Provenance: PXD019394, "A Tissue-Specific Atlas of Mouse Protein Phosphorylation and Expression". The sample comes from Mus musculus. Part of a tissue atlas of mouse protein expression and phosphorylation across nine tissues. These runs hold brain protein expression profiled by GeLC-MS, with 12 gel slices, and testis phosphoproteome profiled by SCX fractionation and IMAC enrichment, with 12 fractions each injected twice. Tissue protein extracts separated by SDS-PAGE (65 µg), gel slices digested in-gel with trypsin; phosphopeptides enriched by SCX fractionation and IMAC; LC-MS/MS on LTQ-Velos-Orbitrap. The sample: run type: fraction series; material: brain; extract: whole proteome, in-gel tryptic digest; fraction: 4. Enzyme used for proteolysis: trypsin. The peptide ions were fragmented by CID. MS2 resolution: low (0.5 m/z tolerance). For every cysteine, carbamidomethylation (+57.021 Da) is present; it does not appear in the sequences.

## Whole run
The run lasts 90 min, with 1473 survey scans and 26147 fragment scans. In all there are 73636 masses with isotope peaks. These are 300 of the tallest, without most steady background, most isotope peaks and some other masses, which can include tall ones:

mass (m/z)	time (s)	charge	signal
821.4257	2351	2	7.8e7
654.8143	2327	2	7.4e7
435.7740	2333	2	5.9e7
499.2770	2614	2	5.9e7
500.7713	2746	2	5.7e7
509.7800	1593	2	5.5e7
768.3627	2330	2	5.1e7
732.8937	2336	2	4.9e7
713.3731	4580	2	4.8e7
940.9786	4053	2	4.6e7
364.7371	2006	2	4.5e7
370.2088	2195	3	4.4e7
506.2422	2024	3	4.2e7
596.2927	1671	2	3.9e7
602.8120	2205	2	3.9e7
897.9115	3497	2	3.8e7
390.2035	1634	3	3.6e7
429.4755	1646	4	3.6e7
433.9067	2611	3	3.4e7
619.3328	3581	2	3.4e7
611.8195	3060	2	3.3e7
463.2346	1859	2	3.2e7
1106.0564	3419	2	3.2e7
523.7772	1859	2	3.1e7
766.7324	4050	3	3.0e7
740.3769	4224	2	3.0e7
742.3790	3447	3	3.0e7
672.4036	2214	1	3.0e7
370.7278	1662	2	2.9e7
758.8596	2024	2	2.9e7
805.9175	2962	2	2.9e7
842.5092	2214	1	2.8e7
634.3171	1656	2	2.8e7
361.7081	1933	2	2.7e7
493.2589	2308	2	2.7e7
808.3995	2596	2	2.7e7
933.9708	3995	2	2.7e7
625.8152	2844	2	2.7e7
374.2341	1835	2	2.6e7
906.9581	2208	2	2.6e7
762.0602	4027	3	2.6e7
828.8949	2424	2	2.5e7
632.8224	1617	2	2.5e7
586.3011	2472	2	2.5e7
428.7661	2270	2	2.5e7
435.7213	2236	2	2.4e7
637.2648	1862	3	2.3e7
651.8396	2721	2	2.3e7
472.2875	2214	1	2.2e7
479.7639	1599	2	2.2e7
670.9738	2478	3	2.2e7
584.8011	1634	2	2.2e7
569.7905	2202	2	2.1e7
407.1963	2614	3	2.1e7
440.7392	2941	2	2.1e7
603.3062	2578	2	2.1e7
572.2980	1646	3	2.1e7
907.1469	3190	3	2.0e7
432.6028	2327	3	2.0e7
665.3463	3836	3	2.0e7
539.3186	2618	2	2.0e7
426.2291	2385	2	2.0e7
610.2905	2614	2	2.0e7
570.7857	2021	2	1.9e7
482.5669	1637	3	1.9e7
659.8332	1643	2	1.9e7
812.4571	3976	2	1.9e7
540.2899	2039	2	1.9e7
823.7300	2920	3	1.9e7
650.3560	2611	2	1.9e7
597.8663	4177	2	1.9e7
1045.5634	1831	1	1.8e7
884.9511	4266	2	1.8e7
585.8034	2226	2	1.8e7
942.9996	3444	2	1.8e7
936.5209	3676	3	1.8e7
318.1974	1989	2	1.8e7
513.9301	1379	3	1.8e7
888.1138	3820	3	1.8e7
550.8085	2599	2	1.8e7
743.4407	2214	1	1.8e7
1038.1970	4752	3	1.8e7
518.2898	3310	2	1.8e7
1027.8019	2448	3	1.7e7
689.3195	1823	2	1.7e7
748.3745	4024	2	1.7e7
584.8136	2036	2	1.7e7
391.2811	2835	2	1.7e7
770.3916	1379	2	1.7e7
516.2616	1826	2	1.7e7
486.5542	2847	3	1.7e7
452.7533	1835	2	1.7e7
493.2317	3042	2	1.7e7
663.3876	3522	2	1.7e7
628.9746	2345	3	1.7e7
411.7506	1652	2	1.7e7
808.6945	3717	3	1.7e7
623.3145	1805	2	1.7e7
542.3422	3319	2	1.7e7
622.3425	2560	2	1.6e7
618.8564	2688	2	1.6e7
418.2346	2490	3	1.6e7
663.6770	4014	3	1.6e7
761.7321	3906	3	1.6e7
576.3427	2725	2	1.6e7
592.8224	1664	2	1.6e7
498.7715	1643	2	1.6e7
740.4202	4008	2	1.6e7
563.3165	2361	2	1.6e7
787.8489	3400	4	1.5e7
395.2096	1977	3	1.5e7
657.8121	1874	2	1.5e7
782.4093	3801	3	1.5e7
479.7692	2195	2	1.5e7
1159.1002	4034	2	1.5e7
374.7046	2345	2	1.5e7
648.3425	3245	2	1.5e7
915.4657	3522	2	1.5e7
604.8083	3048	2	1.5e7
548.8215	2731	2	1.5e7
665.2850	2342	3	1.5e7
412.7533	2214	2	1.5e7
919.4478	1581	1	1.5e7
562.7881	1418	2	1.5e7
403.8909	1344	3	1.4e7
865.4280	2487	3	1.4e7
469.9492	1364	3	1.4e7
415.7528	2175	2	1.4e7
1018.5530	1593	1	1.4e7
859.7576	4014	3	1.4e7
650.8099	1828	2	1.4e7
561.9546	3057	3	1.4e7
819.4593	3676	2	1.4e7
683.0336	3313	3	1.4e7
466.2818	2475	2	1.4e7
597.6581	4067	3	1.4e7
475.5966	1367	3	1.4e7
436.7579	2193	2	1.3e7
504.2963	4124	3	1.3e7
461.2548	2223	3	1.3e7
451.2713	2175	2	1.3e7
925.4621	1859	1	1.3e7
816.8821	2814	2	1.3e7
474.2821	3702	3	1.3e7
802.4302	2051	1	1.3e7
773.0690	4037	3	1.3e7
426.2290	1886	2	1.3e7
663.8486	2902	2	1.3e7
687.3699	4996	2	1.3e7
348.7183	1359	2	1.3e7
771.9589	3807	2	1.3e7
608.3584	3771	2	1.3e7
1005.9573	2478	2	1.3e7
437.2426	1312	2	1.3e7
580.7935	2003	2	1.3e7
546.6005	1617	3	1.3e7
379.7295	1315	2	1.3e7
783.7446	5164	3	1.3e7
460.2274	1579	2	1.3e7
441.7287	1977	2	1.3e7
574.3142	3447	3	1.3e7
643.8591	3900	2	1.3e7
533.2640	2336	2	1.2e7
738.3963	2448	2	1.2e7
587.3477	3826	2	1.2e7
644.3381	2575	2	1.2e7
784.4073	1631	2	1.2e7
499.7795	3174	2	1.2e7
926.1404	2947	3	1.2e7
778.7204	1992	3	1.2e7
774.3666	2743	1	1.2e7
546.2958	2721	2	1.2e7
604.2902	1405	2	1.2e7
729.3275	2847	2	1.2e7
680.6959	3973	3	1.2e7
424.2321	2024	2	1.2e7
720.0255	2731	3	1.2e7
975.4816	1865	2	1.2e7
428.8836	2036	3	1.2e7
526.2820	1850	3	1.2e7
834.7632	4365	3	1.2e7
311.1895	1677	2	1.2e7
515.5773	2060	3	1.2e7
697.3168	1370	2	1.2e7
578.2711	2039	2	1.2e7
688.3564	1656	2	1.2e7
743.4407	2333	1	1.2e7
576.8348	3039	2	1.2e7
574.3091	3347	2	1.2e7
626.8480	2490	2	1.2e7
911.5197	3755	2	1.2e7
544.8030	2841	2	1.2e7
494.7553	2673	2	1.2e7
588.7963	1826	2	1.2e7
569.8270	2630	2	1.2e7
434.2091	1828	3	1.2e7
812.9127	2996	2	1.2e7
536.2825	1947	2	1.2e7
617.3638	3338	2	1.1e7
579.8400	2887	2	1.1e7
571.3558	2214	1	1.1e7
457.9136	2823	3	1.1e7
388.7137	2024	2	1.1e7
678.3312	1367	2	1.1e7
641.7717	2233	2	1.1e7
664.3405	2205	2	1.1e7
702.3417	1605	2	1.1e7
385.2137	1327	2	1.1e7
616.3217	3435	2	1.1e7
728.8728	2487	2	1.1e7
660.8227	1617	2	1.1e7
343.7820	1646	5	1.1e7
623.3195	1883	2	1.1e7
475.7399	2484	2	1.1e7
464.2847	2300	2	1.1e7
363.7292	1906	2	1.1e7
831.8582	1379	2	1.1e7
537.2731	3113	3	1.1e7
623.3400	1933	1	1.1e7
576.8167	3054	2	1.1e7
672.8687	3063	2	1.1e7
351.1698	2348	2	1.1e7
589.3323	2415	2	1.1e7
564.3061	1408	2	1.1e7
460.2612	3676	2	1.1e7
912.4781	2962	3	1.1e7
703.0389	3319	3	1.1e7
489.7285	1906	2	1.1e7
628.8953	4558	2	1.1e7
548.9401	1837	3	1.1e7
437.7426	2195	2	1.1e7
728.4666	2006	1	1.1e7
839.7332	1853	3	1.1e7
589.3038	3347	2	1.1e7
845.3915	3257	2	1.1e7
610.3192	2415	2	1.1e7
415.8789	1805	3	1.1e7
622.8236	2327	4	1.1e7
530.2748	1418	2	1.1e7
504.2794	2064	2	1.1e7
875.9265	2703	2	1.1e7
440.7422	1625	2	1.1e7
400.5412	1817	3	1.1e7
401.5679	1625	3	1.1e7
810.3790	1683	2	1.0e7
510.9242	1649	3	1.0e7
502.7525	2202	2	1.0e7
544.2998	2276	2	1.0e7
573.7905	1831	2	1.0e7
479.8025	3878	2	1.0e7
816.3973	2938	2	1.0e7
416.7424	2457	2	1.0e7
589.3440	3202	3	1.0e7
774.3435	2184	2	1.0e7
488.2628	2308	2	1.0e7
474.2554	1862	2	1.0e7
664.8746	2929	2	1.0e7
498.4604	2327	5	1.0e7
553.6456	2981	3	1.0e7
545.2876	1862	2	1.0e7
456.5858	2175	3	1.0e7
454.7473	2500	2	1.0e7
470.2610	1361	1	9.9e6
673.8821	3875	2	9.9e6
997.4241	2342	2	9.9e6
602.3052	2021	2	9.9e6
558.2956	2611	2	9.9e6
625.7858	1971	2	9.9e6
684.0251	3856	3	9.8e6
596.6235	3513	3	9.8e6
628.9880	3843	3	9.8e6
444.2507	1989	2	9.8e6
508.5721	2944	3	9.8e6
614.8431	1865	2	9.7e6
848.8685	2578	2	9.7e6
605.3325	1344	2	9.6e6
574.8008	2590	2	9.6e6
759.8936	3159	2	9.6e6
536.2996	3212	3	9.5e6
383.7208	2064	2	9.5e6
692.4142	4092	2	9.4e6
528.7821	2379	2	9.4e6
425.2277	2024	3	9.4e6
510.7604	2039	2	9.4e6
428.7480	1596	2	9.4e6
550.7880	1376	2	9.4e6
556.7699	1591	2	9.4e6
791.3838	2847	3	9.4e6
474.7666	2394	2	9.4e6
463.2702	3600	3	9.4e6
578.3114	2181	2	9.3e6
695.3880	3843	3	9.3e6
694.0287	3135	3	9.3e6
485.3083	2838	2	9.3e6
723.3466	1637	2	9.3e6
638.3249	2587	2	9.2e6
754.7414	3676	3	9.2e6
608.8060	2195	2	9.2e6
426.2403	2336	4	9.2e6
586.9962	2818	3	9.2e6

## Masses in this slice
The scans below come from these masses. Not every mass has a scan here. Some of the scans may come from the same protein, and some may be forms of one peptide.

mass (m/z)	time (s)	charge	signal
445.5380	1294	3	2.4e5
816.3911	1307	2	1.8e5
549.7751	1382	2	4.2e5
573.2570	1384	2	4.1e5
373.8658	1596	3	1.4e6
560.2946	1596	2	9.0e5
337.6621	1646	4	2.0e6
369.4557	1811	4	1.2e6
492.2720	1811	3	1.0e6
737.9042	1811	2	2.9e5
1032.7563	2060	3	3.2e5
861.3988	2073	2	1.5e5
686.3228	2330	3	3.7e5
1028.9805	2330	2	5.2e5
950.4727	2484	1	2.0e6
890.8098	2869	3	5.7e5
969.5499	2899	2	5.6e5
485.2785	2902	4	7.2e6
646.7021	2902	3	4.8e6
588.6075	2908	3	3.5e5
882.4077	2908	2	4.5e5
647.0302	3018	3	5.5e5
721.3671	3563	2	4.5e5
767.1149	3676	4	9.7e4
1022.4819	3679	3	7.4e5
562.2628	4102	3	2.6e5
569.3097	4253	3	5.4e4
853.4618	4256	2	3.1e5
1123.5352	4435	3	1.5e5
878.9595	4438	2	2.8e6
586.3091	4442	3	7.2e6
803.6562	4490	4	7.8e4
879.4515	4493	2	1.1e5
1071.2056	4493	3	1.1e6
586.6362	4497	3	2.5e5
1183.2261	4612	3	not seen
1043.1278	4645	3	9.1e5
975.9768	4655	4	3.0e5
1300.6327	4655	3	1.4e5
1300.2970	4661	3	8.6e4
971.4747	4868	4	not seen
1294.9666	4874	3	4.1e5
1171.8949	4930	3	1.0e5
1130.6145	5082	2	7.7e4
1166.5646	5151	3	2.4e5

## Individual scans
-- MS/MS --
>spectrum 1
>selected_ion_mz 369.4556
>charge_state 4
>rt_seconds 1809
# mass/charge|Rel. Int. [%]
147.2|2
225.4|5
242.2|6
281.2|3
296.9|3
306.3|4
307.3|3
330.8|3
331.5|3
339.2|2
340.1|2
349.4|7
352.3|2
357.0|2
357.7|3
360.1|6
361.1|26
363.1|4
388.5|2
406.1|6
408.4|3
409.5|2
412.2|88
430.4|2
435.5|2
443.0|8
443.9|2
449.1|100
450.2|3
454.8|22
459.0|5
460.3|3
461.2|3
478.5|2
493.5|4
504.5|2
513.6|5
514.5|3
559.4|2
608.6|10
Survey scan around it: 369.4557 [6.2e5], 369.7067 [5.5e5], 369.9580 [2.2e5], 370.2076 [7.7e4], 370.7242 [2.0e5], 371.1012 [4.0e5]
Candidate peptides:
  LQAHETVHEVALK, probability 99%
Peak labels: 449.1: y8++, 412.2: y11+++ or y4-H2O, 454.8: y12+++, 608.6: b11++ or y11-H2O++, 559.4: y5, 430.4: y4, 147.2: y1

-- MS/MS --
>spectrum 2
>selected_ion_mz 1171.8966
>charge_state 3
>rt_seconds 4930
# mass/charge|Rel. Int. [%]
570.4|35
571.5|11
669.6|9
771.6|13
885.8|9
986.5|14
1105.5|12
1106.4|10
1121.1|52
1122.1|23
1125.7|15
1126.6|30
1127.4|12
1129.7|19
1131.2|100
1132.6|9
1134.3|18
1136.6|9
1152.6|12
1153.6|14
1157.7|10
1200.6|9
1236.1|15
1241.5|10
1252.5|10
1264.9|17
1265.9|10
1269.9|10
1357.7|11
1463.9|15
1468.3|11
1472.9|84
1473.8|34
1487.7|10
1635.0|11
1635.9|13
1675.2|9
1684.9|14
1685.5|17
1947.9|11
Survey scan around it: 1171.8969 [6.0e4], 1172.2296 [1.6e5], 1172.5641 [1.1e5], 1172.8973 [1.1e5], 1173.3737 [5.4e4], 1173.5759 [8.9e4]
Candidate peptides:
  PVQSWLCDPDAM[Oxidation]EQGDTPLTMLQSQVPNIVK, probability 50%
  PVQSWLCDPDAMEQGDTPLTM[Oxidation]LQSQVPNIVK, probability 10%
The site of the modification is ambiguous.
Peak labels (best match): 1472.9: b26++, 570.4: y5, 1129.7: b20++, 1264.9: y23++, 1463.9: b26-H2O++, 1125.7: y10, 986.5: b8, 1635.0: b29++, 571.5: y5 iso1, 1357.7: y12, 1252.5: b11-NH3, 1241.5: a11, 669.6: y6

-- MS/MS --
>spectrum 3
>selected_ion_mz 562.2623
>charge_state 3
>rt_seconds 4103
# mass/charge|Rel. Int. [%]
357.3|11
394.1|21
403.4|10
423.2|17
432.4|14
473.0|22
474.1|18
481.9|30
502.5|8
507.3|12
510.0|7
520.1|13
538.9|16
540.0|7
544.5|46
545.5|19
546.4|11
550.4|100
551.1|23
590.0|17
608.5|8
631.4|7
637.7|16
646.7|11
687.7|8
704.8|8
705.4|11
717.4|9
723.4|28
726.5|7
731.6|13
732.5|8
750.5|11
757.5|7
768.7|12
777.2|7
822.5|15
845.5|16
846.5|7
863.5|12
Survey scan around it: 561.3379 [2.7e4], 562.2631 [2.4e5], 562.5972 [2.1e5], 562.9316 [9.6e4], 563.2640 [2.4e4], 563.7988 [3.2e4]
Candidate peptides:
  EYQVETIVDTLCTN, probability 99%
Peak labels: 481.9: b8++, 723.4: y6, 473.0: b8-H2O++, 394.1: y3, 590.0: b10++, 845.5: b7-H2O, 822.5: y7, 432.4: b7++, 520.1: b4, 863.5: b7, 507.3: y4, 646.7: b11++, 705.4: y6-H2O, 750.5: b6, 717.4: b12-H2O++, 608.5: y5, 777.2: b13++, 726.5: b12++, 846.5: b7-H2O iso1, 510.0: y9-H2O++, 631.4: b5-H2O

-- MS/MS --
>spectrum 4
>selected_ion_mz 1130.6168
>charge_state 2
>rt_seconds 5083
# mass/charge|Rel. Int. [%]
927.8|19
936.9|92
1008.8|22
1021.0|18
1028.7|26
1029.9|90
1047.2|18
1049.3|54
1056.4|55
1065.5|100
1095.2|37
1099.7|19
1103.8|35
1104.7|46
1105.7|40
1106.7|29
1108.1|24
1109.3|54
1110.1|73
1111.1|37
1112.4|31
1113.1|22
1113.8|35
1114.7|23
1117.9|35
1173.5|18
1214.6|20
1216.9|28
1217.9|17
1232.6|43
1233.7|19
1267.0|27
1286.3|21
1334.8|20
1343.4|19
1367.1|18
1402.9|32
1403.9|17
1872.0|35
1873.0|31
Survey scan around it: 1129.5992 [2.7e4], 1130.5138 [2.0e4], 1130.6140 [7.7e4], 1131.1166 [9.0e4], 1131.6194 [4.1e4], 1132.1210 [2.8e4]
Candidate peptides:
  EIISSASVAGLKPYVENIWAL, probability 75%
Peak labels: 936.9: b18++, 1029.9: b19++, 1104.7: y9, 1232.6: y10, 1105.7: y9 iso1, 1872.0: b18, 1402.9: y12, 1873.0: b18 iso1, 1028.7: b11, 1214.6: y10-H2O, 1233.7: y10 iso1, 1403.9: y12 iso1

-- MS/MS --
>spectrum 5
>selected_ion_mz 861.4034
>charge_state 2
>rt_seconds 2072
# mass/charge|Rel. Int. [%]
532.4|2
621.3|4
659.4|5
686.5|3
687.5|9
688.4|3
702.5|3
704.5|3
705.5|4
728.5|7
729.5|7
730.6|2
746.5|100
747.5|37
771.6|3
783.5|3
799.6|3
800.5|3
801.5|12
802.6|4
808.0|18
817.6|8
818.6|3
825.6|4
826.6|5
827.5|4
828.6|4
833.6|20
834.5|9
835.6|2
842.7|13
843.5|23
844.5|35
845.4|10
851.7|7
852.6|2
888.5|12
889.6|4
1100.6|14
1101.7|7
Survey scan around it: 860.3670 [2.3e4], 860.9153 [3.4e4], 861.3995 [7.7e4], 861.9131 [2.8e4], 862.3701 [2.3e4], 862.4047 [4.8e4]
Candidate peptides: unknown

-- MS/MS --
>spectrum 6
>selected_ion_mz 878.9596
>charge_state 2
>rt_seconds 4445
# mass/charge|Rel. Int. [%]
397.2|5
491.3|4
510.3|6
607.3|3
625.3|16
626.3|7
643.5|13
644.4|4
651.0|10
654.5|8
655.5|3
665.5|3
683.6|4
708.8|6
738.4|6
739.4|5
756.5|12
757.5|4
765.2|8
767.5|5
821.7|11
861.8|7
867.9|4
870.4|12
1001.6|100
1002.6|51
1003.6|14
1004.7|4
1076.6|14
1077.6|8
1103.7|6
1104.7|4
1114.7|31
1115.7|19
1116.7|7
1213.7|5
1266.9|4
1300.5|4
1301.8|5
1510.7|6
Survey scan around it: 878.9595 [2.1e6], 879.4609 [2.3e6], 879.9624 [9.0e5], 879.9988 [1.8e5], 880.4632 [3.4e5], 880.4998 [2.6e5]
Candidate peptides:
  DLLDSVLPHLYNETK, probability 99%
Peak labels: 1001.6: y8, 1002.6: y8 iso1, 1114.7: y9, 1115.7: y9 iso1, 625.3: b6-H2O, 643.5: b6, 756.5: b7, 821.7: y14++, 651.0: y11++, 654.5: y5, 765.2: y13++, 626.3: b6-H2O iso1, 738.4: b7-H2O, 1103.7: b10, 1213.7: y10, 767.5: y6, 757.5: b7 iso1, 491.3: y4, 1266.9: b11, 644.4: b6 iso1, 1104.7: b10 iso1, 655.5: y5 iso1

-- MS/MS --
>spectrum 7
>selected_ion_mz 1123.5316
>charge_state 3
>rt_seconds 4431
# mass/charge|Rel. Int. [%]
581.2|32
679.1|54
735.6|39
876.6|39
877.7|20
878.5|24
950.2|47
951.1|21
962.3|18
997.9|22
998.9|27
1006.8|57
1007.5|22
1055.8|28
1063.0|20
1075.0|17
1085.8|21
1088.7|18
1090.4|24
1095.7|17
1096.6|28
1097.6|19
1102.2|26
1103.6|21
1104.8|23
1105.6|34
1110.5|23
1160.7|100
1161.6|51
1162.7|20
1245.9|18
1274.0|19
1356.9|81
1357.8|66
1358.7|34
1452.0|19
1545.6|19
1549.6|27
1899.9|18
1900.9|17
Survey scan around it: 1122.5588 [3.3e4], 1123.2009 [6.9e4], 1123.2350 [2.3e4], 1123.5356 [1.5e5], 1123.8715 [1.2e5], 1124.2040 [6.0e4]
Candidate peptides:
  YSSDPTGAVTEDN[Deamidated]IDDAFLPVPEYVNQSVPK, probability 35%
  YSSDPTGAVTEDNIDDAFLPVPEYVN[Deamidated]QSVPK, probability 10%
  YSSDPTGAVTEDNIDDAFLPVPEYVNQSVPK at M+1, probability 5%
Peak labels (best match): 1160.7: y10, 1356.9: y12, 1357.8: y12 iso1, 1006.8: b19++, 679.1: y12++, 1161.6: y10 iso1, 950.2: b18++, 876.6: b17++, 735.6: y13++, 581.2: y10++, 1055.8: b20++, 878.5: b9, 1452.0: y13-H2O or b14, 1899.9: b18, 1900.9: b18 iso1

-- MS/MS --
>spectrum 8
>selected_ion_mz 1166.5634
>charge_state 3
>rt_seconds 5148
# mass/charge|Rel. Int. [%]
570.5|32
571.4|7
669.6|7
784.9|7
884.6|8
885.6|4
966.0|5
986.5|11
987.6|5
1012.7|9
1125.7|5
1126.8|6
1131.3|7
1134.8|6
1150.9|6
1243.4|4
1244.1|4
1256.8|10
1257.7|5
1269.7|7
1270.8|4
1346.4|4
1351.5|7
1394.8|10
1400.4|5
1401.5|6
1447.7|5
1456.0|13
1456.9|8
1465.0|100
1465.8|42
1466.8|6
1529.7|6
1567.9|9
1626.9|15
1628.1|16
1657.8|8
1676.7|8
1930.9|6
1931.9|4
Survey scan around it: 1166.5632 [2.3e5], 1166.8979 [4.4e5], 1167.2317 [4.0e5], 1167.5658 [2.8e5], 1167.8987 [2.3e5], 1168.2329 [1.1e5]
Candidate peptides:
  PVQSWLCDPDAMEQGDTPLTMLQSQVPNIVK, probability 90%
Peak labels: 1465.0: b26++, 570.5: y5, 1626.9: b29++, 1456.0: b26-H2O++, 986.5: b8, 1256.8: y11, 1567.9: y14, 1012.7: y9, 884.6: y8, 1657.8: b14, 1676.7: b30++, 669.6: y6, 571.4: y5 iso1, 1269.7: b11, 1930.9: b17, 1529.7: b13, 1150.9: y21++, 966.0: b17++, 987.6: b8 iso1, 1125.7: y10, 1257.7: y11 iso1, 1931.9: b17 iso1, 1270.8: b11 iso1, 885.6: y8 iso1

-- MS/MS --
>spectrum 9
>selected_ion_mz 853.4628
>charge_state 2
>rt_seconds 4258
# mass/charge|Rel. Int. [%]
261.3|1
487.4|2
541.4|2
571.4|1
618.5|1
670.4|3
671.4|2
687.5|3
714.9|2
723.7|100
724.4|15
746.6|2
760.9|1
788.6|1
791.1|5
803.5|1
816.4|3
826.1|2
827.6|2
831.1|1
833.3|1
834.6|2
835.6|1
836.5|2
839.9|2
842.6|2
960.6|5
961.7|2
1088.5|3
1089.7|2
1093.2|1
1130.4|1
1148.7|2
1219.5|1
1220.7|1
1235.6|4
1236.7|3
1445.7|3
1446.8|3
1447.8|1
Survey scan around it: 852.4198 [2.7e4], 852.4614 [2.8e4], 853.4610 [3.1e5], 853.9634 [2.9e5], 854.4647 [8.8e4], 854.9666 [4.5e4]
Candidate peptides:
  FIPIFQGDDSVIIGGK, probability 99%
Peak labels: 723.7: y14++, 960.6: y10, 1235.6: y12, 1088.5: y11, 1236.7: y12 iso1, 961.7: y10 iso1, 1089.7: y11 iso1, 487.4: y5

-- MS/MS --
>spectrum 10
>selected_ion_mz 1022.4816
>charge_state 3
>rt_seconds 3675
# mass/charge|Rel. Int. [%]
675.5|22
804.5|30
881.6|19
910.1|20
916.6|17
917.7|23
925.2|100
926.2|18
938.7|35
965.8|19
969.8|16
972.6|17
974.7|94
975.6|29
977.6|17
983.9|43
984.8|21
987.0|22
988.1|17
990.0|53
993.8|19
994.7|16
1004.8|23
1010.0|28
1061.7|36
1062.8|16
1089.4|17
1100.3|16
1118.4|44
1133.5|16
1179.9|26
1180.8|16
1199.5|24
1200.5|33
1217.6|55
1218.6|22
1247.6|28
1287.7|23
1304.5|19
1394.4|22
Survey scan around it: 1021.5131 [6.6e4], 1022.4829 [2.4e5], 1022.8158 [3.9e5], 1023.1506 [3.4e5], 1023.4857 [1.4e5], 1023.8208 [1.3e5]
Candidate peptides:
  TVDETDNLTEVSSGEQLDASGLEAETLNK, probability 90%
Peak labels: 925.2: y18++, 974.7: y9 or y19++, 1217.6: b11, 1118.4: b10, 1061.7: y10, 1200.5: b11-NH3, 804.5: y7, 1247.6: y12, 917.7: y8, 1394.4: b27-H2O++, 1218.6: b11 iso1, 675.5: y6, 910.1: b17++, 1304.5: b12, 881.6: y17++, 972.6: b9-NH3, 1062.8: y10 iso1

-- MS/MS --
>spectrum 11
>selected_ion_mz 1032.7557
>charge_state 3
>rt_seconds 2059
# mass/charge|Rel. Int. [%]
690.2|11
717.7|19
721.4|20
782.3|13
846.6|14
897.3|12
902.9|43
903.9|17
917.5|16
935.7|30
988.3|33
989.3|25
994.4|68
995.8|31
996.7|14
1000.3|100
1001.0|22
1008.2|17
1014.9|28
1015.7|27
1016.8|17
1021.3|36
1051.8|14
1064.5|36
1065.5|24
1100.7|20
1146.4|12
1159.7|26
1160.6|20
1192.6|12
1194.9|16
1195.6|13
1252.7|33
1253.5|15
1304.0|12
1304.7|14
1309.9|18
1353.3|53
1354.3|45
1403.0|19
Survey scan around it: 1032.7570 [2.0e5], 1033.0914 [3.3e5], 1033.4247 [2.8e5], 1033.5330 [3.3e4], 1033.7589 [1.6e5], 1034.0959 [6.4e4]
Candidate peptides:
  EYVSNDATQS[Phospho]DDEEKLQSQQTDTDGGR, probability 90%
  EYVSNDAT[Phospho]QSDDEEKLQSQQTDTDGGR, probability 5%
The site of the modification is ambiguous.
Peak labels (best match): 1000.3: precursor-H3PO4+++, 1353.3: y24++, 1064.5: y10, 1252.7: y22++, 935.7: y25+++, 1159.7: y20++, 1065.5: y10 iso1, 721.4: y7, 717.7: y13++, 1403.0: y25++, 1309.9: y23++, 1194.9: y21++, 846.6: y15++, 782.3: y14++, 1192.6: y11

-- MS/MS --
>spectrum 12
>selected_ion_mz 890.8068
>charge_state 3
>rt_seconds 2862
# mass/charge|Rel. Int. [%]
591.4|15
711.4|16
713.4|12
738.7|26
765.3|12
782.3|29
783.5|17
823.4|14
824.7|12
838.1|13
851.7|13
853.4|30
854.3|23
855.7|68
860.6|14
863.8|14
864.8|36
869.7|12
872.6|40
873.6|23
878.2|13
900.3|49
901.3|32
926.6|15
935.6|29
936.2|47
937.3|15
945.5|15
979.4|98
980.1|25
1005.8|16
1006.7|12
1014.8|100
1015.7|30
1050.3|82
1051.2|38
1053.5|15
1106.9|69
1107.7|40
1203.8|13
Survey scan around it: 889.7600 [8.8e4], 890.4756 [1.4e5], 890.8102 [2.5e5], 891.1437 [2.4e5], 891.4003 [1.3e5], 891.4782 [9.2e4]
Candidate peptides:
  GAESILAASAPPQHQERPGAVAIGSVR at M+1, probability 45%
  GAESILAASAPPQ[Deamidated]HQERPGAVAIGSVR, probability 35%
  GAESILAASAPPQHQ[Deamidated]ERPGAVAIGSVR, probability 5%
Peak labels (best match): 1014.8: y20++, 979.4: y19++, 1050.3: y21++, 1106.9: y22++, 900.3: y17++, 872.6: b17++, 782.3: b9-H2O, 935.6: y18++, 783.5: b9-H2O iso1, 926.6: y10, 851.7: y16++, 713.4: b8

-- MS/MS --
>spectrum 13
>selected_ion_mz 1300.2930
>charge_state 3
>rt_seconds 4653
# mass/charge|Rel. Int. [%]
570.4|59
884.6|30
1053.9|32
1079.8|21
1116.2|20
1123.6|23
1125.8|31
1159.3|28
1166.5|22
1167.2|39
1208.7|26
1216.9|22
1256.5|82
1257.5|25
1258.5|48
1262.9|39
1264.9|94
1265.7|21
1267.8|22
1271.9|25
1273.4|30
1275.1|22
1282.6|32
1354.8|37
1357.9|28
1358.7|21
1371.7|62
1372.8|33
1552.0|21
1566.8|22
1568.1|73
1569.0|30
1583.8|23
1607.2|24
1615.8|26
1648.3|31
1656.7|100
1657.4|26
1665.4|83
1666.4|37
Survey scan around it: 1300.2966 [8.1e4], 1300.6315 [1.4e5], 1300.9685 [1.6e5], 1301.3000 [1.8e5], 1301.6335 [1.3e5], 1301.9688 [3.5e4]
Against scan 8, the neutral mass is about 401.19 Da heavier. Shared peaks include scan 8's y5, y8, y10 and y14. Shifted by that mass, divided by the ion's charge: that scan's b17++ to 1166.5 (b20++ here), b26++ to 1665.4 (b29++ here).
Candidate peptides:
  QTRPVQSWLCDPDAM[Oxidation]EQGDTPLTMLQSQVPNIVK, probability 90%
Peak labels: 1264.9: y23++, 1665.4: b29++, 1568.1: y14, 1371.7: b11, 570.4: y5, 1372.8: b11 iso1, 1125.8: y10, 1569.0: y14 iso1, 884.6: y8, 1357.9: y12, 1615.8: b28++, 1271.9: b22++, 1583.8: b13, 1566.8: b13-NH3, 1166.5: b20++, 1358.7: y12 iso1, 1552.0: y27++ or b27++, 1116.2: b19++

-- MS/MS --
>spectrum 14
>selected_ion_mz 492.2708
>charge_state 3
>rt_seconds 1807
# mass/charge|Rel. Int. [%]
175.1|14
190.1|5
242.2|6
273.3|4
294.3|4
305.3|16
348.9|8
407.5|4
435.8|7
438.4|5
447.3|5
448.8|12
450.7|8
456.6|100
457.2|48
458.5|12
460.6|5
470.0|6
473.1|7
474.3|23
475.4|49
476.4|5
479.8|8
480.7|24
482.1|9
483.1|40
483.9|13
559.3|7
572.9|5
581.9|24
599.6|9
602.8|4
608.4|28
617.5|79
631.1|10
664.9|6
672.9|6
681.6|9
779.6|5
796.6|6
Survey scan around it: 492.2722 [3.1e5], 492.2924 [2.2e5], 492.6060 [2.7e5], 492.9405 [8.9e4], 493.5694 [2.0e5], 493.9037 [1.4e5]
Candidate peptides:
  LQAHETVHEVALK, probability 99%
Peak labels: 617.5: y11++, 608.4: b11++ or y11-H2O++, 581.9: y10++, 458.5: b8++, 448.8: y8++, 681.6: y12++, 348.9: y6++, 559.3: y5, 664.9: b12++, 779.6: b7

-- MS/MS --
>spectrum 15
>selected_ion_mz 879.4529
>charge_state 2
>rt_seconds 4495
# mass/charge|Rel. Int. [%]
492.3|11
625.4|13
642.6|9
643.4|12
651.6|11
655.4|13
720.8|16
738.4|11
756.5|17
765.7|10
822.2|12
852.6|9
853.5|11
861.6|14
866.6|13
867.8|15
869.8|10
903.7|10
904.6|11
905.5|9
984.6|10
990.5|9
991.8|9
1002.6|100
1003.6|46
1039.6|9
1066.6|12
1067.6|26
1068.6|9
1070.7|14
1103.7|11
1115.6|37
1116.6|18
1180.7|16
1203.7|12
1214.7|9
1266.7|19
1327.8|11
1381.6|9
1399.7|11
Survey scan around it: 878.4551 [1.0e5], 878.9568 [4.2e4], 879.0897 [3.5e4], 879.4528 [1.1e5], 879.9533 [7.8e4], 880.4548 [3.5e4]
Relative to scan 6, the neutral mass is about 0.99 Da heavier. Recurring here: scan 6's b6, b7, b10, b11 and y14++.
Candidate peptides:
  DLLDSVLPHLYN[Deamidated]ETK, probability 98%
Peak labels: 1002.6: y8, 1003.6: y8 iso1, 1115.6: y9, 1266.7: b11, 1116.6: y9 iso1, 756.5: b7, 655.4: y5, 625.4: b6-H2O, 822.2: y14++, 643.4: b6, 738.4: b7-H2O, 1399.7: y12-NH3, 492.3: y4, 853.5: b8, 1103.7: b10, 651.6: y11++, 765.7: y13++, 990.5: b9, 905.5: y7, 1381.6: b12, 1214.7: y10

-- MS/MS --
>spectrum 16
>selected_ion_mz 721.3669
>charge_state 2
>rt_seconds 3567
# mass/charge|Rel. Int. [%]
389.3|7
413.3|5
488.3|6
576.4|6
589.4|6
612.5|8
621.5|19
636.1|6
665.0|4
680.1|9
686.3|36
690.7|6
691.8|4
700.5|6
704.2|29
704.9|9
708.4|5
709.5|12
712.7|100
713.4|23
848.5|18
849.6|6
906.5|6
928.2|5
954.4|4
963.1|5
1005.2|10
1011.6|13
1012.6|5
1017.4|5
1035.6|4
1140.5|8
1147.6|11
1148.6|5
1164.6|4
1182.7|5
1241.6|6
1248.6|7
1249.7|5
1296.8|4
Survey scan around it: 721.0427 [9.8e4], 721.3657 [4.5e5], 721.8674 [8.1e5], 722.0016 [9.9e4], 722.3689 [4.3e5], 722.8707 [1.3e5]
Candidate peptides:
  SLTEYMQTVELK, probability 99%
Peak labels: 712.7: precursor-H2O++, 621.5: y10++, 848.5: y7, 1011.6: y8, 612.5: y10-H2O++, 1140.5: y9, 389.3: y3, 1241.6: y10, 849.6: y7 iso1, 589.4: y5, 700.5: y6-NH3, 576.4: b5-H2O, 488.3: y4, 413.3: b4-H2O, 1182.7: b10, 1012.6: y8 iso1, 1035.6: b9-H2O, 954.4: b8, 1164.6: b10-H2O

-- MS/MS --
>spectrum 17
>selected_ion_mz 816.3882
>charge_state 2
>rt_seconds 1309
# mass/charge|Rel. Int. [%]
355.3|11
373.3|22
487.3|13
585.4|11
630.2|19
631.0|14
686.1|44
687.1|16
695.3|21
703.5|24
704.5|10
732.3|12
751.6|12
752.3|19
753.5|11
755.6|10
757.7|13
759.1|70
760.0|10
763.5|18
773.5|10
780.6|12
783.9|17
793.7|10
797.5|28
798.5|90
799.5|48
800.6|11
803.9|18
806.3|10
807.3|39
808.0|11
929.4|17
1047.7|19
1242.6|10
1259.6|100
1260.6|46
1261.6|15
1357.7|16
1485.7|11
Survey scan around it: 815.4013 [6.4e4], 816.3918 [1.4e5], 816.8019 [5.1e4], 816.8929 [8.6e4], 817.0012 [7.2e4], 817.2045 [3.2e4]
Candidate peptides:
  DKEPDTQDAEEVKK, probability 99%
Peak labels: 1259.6: y11, 759.1: y13++, 1260.6: y11 iso1, 686.1: y12-H2O++, 807.3: precursor-H2O++, 703.5: y6, 373.3: b3, 1047.7: y9, 929.4: b8, 1357.7: b12, 585.4: b5, 355.3: b3-H2O, 1485.7: b13, 704.5: y6 iso1, 1242.6: y11-NH3

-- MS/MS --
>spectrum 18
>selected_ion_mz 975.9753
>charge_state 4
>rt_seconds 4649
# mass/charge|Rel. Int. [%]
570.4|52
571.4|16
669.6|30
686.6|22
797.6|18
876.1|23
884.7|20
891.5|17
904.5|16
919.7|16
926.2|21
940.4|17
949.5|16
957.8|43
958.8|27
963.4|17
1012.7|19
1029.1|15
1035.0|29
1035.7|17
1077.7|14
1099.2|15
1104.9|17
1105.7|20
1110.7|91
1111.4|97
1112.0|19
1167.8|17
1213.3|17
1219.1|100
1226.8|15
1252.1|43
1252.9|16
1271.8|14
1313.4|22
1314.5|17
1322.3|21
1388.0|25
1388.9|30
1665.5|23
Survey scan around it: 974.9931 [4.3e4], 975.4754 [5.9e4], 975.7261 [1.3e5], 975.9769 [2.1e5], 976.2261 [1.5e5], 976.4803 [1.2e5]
Candidate peptides:
  QTRPVQSWLCDPDAMEQGDTPLTM[Oxidation]LQSQVPNIVK at M+2, probability 40%
  QTRPVQSWLCDPDAM[Oxidation]EQGDTPLTMLQSQVPNIVK at M+2, probability 35%
  Q[Deamidated]TRPVQSWLCDPDAM[Oxidation]EQGDTPLTMLQSQVPNIVK at M+1, probability 5%
Peak labels (best match): 570.4: y5, 669.6: y6, 1388.0: b24++, 1665.5: b29++, 1313.4: y24-H2O++, 686.6: b11++, 1322.3: y24++, 884.7: y8, 1012.7: y9, 797.6: y7 or b7, 571.4: y5 iso1, 1099.2: b19-H2O++

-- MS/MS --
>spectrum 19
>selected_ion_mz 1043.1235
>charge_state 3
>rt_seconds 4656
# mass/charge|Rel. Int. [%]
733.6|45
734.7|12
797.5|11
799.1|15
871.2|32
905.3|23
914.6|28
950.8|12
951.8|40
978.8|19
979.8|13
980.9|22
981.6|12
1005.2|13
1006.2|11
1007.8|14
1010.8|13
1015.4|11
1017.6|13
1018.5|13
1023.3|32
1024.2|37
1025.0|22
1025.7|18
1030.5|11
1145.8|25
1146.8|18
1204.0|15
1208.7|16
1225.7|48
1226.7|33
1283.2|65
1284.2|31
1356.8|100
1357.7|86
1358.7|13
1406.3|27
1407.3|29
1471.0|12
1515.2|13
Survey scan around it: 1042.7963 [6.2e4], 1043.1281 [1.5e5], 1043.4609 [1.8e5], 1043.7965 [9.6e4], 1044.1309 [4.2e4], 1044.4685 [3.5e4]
Candidate peptides:
  VSEVFDCWFESGSMPYAQVHYPFESK at M+1, probability 65%
  VSEVFDCWFESGSMPYAQ[Deamidated]VHYPFESK, probability 15%
Deamidation and a 13C precursor both add about 1 Da.
Peak labels (best match): 1356.8: y22++, 1283.2: y21++, 1225.7: y20++, 733.6: y12++, 871.2: y15++, 1023.3: b8, 914.6: y16++, 1406.3: y23++, 1145.8: y19++, 980.9: y24+++, 978.8: y17++, 799.1: y13++, 1471.0: y24++

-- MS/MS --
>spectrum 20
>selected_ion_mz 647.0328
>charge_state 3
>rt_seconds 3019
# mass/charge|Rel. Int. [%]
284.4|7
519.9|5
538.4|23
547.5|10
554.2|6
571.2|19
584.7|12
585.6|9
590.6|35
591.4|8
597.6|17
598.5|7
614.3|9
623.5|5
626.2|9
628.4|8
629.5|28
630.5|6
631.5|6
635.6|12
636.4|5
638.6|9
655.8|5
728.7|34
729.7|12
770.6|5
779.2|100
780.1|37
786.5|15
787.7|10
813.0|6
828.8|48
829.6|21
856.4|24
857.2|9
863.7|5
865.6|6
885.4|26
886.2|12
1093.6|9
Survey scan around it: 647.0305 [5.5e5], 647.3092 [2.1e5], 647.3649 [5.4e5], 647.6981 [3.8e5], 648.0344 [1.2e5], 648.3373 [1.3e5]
Candidate peptides:
  VALVTFN[Deamidated]SAAHNKPSLIR, probability 65%
  VALVTFNSAAHN[Deamidated]KPSLIR, probability 15%
The site of the modification is ambiguous.
Peak labels (best match): 779.2: y14++, 828.8: y15++, 590.6: y16+++, 728.7: y13++, 885.4: y16++, 597.6: y11++, 554.2: y10++, 519.9: y14+++

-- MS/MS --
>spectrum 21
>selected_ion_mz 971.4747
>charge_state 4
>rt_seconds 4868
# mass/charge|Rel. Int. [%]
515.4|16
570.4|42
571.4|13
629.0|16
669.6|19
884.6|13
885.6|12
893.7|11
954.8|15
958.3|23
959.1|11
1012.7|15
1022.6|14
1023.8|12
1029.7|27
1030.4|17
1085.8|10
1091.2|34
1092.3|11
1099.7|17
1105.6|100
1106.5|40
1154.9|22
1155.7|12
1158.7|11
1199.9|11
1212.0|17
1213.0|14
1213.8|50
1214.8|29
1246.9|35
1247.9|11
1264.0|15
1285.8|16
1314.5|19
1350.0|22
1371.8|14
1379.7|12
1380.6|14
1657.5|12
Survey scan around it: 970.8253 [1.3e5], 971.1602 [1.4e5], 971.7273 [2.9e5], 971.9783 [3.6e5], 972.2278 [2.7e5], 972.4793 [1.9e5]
Against scan 13, this peptide measures about 15.99 Da lighter. Recurring here: that scan's b11, y5 and y8. Shifted by that mass, divided by the ion's charge: that scan's b20++ to 1158.7, b22++ to 1264.0, b29++ to 1657.5.
Candidate peptides:
  QTRPVQSWLCDPDAMEQGDTPLTMLQSQVPNIVK, probability 90%
Peak labels: 570.4: y5, 958.3: b16++, 1314.5: y24++ or b23++, 669.6: y6, 629.0: b10++ or y11++, 1012.7: y9, 1264.0: b22++, 1371.8: b11, 571.4: y5 iso1, 884.6: y8, 1657.5: b29++, 1379.7: b24++, 1158.7: b20++, 893.7: b15++

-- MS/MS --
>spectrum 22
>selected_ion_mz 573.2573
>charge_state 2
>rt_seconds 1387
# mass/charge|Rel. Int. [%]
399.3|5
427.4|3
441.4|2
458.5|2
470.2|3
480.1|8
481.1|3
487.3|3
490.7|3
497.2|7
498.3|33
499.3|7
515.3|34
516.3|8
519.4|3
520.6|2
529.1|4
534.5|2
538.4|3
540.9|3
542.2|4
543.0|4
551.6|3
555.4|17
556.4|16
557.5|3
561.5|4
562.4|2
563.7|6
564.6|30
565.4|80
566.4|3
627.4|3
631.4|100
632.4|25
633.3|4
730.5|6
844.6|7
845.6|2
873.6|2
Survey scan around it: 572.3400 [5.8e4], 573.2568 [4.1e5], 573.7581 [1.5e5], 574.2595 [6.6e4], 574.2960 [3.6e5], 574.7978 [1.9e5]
Candidate peptides:
  N[Deamidated]GENVPETER, probability 90%
Peak labels: 631.4: y5, 515.3: b5, 498.3: b5-NH3, 564.6: precursor-H2O++, 632.4: y5 iso1, 516.3: b5 iso1, 499.3: b5-NH3 iso1, 844.6: y7, 730.5: y6, 399.3: b4-NH3, 534.5: y4, 845.6: y7 iso1

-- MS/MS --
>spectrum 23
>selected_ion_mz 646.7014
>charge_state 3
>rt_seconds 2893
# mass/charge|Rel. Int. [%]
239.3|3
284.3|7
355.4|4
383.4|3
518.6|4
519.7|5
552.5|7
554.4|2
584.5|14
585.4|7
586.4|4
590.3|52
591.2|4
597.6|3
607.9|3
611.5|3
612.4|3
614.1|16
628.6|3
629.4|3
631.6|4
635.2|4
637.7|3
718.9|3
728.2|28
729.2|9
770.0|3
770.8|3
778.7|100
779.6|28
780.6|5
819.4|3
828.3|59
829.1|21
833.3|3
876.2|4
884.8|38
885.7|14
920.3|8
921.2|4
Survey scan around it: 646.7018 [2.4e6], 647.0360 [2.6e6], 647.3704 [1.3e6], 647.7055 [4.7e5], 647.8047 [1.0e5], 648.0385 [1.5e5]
Candidate peptides:
  VALVTFNSAAHNKPSLIR, probability 99%
Peak labels: 778.7: y14++, 828.3: y15++, 590.3: y16+++, 884.8: y16++, 728.2: y13++, 584.5: y16-H2O+++ or y16-NH3+++, 920.3: y17++, 284.3: b3, 631.6: b6, 518.6: y9++, 597.6: y11++

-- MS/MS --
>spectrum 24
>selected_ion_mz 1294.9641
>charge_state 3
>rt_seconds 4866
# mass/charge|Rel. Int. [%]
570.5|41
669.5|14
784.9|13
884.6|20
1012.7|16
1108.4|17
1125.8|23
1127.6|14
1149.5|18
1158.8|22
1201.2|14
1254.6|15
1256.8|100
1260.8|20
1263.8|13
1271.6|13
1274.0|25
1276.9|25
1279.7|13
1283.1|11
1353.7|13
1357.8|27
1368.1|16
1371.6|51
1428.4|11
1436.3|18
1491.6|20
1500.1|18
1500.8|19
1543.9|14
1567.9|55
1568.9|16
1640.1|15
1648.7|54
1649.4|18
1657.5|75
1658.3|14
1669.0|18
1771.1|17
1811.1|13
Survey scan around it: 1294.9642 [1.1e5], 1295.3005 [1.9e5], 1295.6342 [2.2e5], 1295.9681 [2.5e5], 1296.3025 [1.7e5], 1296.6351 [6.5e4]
The same neutral mass as scan 21, at another charge and at about the same time. The peaks in common include scan 21's b11, b20++, b22++, b29++, y5, y6, y8 and y9.
Candidate peptides:
  QTRPVQSWLCDPDAMEQGDTPLTMLQSQVPNIVK, probability 90%
Peak labels: 1657.5: b29++, 1567.9: y14, 1648.7: b29-H2O++ or b29-NH3++, 1371.6: b11, 570.5: y5, 1357.8: y12, 1125.8: y10, 1158.8: b20++, 884.6: y8, 1149.5: b20-H2O++, 1669.0: y15, 1436.3: b25++, 1500.1: b26++, 1108.4: b19++, 1568.9: y14 iso1, 1012.7: y9, 1254.6: b22-H2O++, 1543.9: y27++ or b27++, 669.5: y6, 1353.7: b11-H2O, 1263.8: b22++

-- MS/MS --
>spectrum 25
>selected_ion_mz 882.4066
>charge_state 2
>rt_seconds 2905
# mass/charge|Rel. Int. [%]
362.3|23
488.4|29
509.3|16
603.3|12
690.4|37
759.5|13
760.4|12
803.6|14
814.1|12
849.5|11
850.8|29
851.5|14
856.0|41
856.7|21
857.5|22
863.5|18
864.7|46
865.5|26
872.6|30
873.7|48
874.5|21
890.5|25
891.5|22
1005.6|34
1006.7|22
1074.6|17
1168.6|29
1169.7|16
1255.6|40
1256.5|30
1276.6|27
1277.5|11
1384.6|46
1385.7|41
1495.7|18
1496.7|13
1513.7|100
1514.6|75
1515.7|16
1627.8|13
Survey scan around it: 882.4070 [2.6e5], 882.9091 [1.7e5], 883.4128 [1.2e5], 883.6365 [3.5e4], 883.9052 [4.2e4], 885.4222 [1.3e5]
Candidate peptides:
  HLEESYDSLSDELAR, probability 99%
Peak labels: 1513.7: y13, 1514.6: y13 iso1, 873.7: precursor-H2O++, 1384.6: y12, 1385.7: y12 iso1, 1255.6: y11, 690.4: y6, 1005.6: y9, 1256.5: y11 iso1, 488.4: y4, 1168.6: y10, 1276.6: b11, 890.5: y8, 362.3: b3-H2O, 1006.7: y9 iso1, 1495.7: y13-H2O, 1074.6: b9, 509.3: b4, 1169.7: y10 iso1, 803.6: y7, 759.5: b6, 814.1: y14++, 603.3: y5, 1277.5: b11 iso1

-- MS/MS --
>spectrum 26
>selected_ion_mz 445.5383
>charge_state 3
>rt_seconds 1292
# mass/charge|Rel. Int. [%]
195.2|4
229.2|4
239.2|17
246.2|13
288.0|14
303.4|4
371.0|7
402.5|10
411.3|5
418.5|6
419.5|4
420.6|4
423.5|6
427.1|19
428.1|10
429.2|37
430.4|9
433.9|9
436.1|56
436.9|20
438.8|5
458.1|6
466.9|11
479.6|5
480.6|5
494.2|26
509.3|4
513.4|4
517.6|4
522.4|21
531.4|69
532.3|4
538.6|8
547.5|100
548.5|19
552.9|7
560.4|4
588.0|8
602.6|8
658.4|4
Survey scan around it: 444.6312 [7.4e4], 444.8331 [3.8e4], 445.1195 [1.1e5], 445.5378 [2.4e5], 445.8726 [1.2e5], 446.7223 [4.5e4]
Candidate peptides:
  CLEENN[Deamidated]GVDKR, probability 80%
  CLEEN[Deamidated]NGVDKR, probability 15%
The site of the modification is ambiguous.
Peak labels (best match): 531.4: y9++, 522.4: y9-H2O++, 288.0: y5++, 246.2: a2, 466.9: y8++, 402.5: y7++, 588.0: y10++, 303.4: y2

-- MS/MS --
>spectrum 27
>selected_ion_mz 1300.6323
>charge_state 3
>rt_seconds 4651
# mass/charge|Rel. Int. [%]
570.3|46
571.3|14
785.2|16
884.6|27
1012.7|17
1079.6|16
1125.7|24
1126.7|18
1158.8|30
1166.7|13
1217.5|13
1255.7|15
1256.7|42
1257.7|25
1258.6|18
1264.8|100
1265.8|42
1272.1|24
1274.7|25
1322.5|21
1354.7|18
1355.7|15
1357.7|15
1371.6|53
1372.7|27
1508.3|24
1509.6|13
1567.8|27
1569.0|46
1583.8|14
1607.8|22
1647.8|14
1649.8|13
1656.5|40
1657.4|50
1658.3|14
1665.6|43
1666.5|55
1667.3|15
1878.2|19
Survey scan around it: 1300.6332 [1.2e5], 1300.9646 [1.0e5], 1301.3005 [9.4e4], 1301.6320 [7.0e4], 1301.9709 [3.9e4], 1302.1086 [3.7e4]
Candidate peptides:
  QTRPVQSWLCDPDAM[Oxidation]EQGDTPLTMLQSQVPNIVK at M+1, probability 60%
  QTR[Deamidated]PVQSWLCDPDAM[Oxidation]EQGDTPLTMLQSQVPNIVK, probability 10%
  Q[Deamidated]TRPVQSWLCDPDAM[Oxidation]EQGDTPLTMLQSQVPNIVK, probability 10%
Peak labels (best match): 1264.8: y23++, 1371.6: b11, 570.3: y5, 1665.6: b29++, 1256.7: y11 or b10, 1656.5: b29-H2O++, 1158.8: y21++, 1567.8: y14, 884.6: y8, 1372.7: b11 iso1, 1508.3: b26++, 1125.7: y10, 1322.5: y24++ or b23++, 1354.7: b11-NH3, 1126.7: y10 iso1, 1012.7: y9, 1079.6: b9-NH3, 1355.7: b11-NH3 iso1, 1255.7: y23-H2O++, 1357.7: y12, 1583.8: b13, 571.3: y5 iso1, 1166.7: b20++

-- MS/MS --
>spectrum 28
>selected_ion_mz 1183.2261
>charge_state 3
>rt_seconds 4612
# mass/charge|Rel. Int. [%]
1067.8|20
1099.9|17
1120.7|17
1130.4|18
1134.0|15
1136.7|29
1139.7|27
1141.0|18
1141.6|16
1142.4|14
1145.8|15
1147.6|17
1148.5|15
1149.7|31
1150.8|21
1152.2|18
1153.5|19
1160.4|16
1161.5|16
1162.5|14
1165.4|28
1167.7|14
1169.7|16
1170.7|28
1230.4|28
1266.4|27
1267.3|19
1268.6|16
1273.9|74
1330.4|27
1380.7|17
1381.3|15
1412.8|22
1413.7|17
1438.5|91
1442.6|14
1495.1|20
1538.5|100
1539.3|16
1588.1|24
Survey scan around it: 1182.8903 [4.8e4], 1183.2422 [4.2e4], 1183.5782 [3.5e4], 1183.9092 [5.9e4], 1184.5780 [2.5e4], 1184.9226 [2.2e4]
Candidate peptides:
  ASFSHDFTYLVSGSEDKYVYIWSTYHDLSK at M+2, probability 60%
Peak labels: 1136.7: y9, 1139.7: y19++, 1412.8: y11 or b13, 1067.8: y17++ or b19++, 1169.7: b10

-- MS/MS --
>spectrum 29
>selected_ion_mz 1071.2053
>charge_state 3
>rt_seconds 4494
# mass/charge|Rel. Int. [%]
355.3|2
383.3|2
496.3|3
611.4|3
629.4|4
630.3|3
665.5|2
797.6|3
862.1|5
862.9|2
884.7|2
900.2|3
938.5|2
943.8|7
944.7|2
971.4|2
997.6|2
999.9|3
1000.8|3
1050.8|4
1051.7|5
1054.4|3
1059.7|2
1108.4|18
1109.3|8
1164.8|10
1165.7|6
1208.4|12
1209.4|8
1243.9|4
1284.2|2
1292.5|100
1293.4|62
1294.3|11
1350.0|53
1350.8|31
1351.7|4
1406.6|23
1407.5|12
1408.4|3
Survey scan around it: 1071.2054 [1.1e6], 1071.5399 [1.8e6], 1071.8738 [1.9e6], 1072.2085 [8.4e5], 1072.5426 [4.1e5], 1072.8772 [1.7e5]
Candidate peptides:
  EGDVLDPASLDTLSTTDFAAVEEVAPAKPPR, probability 90%
Peak labels: 1292.5: y25++, 1350.0: y26++, 1406.6: y27++, 1108.4: y21++, 1208.4: y23++, 1164.8: y22++, 943.8: y18++, 629.4: b6, 1243.9: y24++, 611.4: b6-H2O, 999.9: y19++, 496.3: b5-H2O, 997.6: b10, 665.5: y6

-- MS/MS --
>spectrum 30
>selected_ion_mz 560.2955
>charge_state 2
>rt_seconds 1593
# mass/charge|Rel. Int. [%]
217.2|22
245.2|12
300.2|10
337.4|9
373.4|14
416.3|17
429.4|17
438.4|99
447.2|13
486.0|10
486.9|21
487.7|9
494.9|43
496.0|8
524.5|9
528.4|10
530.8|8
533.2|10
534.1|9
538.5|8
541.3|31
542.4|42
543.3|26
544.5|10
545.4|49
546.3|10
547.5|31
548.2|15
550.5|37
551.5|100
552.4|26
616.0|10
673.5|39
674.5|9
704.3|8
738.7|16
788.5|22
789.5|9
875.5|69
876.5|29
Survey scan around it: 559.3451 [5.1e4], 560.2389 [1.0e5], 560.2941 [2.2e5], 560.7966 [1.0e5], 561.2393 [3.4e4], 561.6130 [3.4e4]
Candidate peptides:
  MLSDKEQLR, probability 99%
Peak labels: 551.5: precursor-H2O++, 438.4: y7++, 875.5: y7, 545.4: y4, 494.9: y8++, 673.5: y5, 876.5: y7 iso1, 788.5: y6, 217.2: a2, 416.3: y3, 447.2: b4, 245.2: b2, 546.3: y4 iso1, 337.4: y5++, 674.5: y5 iso1, 789.5: y6 iso1, 704.3: b6

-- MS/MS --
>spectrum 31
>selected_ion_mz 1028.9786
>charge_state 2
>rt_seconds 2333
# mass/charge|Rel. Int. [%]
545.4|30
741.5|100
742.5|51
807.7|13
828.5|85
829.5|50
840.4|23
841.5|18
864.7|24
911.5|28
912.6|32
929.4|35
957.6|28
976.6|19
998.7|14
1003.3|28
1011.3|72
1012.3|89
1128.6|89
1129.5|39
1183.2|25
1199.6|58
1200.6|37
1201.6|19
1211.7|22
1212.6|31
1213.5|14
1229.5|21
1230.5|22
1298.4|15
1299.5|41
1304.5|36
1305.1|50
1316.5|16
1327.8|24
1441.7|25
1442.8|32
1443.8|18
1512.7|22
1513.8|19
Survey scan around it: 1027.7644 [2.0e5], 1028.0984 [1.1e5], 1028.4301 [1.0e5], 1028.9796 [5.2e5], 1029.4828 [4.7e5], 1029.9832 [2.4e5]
Candidate peptides:
  EAENTANQAGNESPVQELR, probability 99%
Peak labels: 741.5: y6, 1128.6: y10, 828.5: y7, 1199.6: y11, 742.5: y6 iso1, 829.5: y7 iso1, 1129.5: y10 iso1, 1200.6: y11 iso1, 929.4: b9 or y17++, 545.4: y4 or b5, 957.6: y8, 911.5: b9-H2O, 1441.7: y13, 864.7: y16++, 1327.8: y12, 840.4: b8-H2O, 1512.7: b15 or y14, 1229.5: b12, 1316.5: b13, 807.7: y15++

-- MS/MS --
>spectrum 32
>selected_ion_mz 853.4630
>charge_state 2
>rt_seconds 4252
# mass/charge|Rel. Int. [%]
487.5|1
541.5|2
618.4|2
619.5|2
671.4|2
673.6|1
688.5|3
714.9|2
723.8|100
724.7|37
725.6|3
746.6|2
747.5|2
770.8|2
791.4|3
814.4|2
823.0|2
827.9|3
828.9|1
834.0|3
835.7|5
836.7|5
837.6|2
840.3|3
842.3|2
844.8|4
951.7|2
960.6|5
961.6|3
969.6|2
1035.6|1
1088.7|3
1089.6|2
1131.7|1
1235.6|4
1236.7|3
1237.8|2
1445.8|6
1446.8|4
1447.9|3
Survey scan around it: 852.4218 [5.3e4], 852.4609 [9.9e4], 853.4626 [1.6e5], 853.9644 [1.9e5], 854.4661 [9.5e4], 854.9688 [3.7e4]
The same precursor as scan 9 and at about the same time. Shared peaks include scan 9's y10, y11, y12 and y14++.
Candidate peptides:
  FIPIFQGDDSVIIGGK, probability 85%
Peak labels: 723.8: y14++, 960.6: y10, 844.8: precursor-H2O++, 1235.6: y12, 961.6: y10 iso1, 1088.7: y11, 1236.7: y12 iso1, 746.6: b6, 1089.6: y11 iso1, 618.4: b5

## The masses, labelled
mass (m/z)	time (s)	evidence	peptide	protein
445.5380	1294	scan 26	CLEENN[Deamidated]GVDKR (site uncertain)	Slc1a3 (or a close relative)
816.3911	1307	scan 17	DKEPDTQDAEEVKK	Kif5a
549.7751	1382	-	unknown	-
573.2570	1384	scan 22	N[Deamidated]GENVPETER	Kif5a
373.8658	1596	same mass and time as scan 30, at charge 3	MLSDKEQLR	Cand1
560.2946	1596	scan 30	MLSDKEQLR	Cand1
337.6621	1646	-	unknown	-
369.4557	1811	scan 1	LQAHETVHEVALK	Kif5a
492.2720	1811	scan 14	LQAHETVHEVALK	Kif5a
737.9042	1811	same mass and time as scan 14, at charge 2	LQAHETVHEVALK	Kif5a
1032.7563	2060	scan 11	EYVSNDATQS[Phospho]DDEEKLQSQQTDTDGGR (site uncertain)	Wdr44
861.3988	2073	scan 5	unknown	-
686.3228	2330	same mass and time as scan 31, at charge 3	EAENTANQAGNESPVQELR	Wdr44
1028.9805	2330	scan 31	EAENTANQAGNESPVQELR	Wdr44
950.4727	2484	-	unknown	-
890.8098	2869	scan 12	GAESILAASAPPQHQERPGAVAIGSVR at M+1 (modification uncertain)	Atxn2l
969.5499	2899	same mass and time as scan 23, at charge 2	VALVTFNSAAHNKPSLIR	Cand1
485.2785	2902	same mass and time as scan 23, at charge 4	VALVTFNSAAHNKPSLIR	Cand1
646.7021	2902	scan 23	VALVTFNSAAHNKPSLIR	Cand1
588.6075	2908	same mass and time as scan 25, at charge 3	HLEESYDSLSDELAR	Kif5a
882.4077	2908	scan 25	HLEESYDSLSDELAR	Kif5a
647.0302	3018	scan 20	VALVTFN[Deamidated]SAAHNKPSLIR (uncertain)	Cand1, if the peptide is right
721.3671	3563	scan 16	SLTEYMQTVELK	Kif5a
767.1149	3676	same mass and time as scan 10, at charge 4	TVDETDNLTEVSSGEQLDASGLEAETLNK	Wdr44
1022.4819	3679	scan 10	TVDETDNLTEVSSGEQLDASGLEAETLNK	Wdr44
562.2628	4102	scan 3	EYQVETIVDTLCTN	Cand1
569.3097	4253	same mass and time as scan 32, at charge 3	FIPIFQGDDSVIIGGK	Kif5a
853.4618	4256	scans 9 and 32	FIPIFQGDDSVIIGGK	Kif5a
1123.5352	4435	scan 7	YSSDPTGAVTEDN[Deamidated]IDDAFLPVPEYVNQSVPK (only a guess)	Egfr, if the peptide is right
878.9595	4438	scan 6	DLLDSVLPHLYNETK	Cand1
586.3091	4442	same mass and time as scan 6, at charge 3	DLLDSVLPHLYNETK	Cand1
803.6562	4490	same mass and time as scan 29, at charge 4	EGDVLDPASLDTLSTTDFAAVEEVAPAKPPR	Wdr44
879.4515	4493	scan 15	DLLDSVLPHLYN[Deamidated]ETK	Cand1
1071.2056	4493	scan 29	EGDVLDPASLDTLSTTDFAAVEEVAPAKPPR	Wdr44
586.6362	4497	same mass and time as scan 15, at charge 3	DLLDSVLPHLYN[Deamidated]ETK	Cand1
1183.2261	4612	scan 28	ASFSHDFTYLVSGSEDKYVYIWSTYHDLSK at M+2 (uncertain)	Wdr44, if the peptide is right
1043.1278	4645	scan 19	VSEVFDCWFESGSMPYAQVHYPFESK at M+1 (uncertain)	Iars1, if the peptide is right
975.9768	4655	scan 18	QTRPVQSWLCDPDAMEQGDTPLTM[Oxidation]LQSQVPNIVK at M+2 (only a guess)	Cand1, if the peptide is right
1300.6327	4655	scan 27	QTRPVQSWLCDPDAM[Oxidation]EQGDTPLTMLQSQVPNIVK at M+1 (uncertain)	Cand1, if the peptide is right
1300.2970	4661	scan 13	QTRPVQSWLCDPDAM[Oxidation]EQGDTPLTMLQSQVPNIVK	Cand1
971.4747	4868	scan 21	QTRPVQSWLCDPDAMEQGDTPLTMLQSQVPNIVK	Cand1
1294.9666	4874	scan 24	QTRPVQSWLCDPDAMEQGDTPLTMLQSQVPNIVK	Cand1
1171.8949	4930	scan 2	PVQSWLCDPDAM[Oxidation]EQGDTPLTMLQSQVPNIVK (only a guess)	Cand1, if the peptide is right
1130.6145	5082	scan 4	EIISSASVAGLKPYVENIWAL (uncertain)	Cand1, if the peptide is right
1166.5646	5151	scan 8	PVQSWLCDPDAMEQGDTPLTMLQSQVPNIVK	Cand1

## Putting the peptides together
- Scans 1, 9, 14, 16, 17, 22, 25 and 32: 6 peptides of Kinesin heavy chain isoform 5A (Kif5a, P33175). These scans cover residues 30-45, 372-381, 642-653 and 656-697 of its 1027 residues.
- Scans 3, 6, 8, 13, 15, 21, 23, 24 and 30: 6 peptides of Cullin-associated NEDD8-dissociated protein 1 (Cand1, Q6ZQ38). These scans cover residues 81-103, 404-437 and 1025-1057 of its 1230 residues. Scans 2, 4, 18, 20 and 27 may belong here too.
- Scans 10, 11, 29 and 31: 4 peptides of WD repeat-containing protein 44 (Wdr44, Q6NVE8). These scans cover residues 38-56, 153-181, 188-218 and 396-422 of its 915 residues. Scan 28 may belong here too.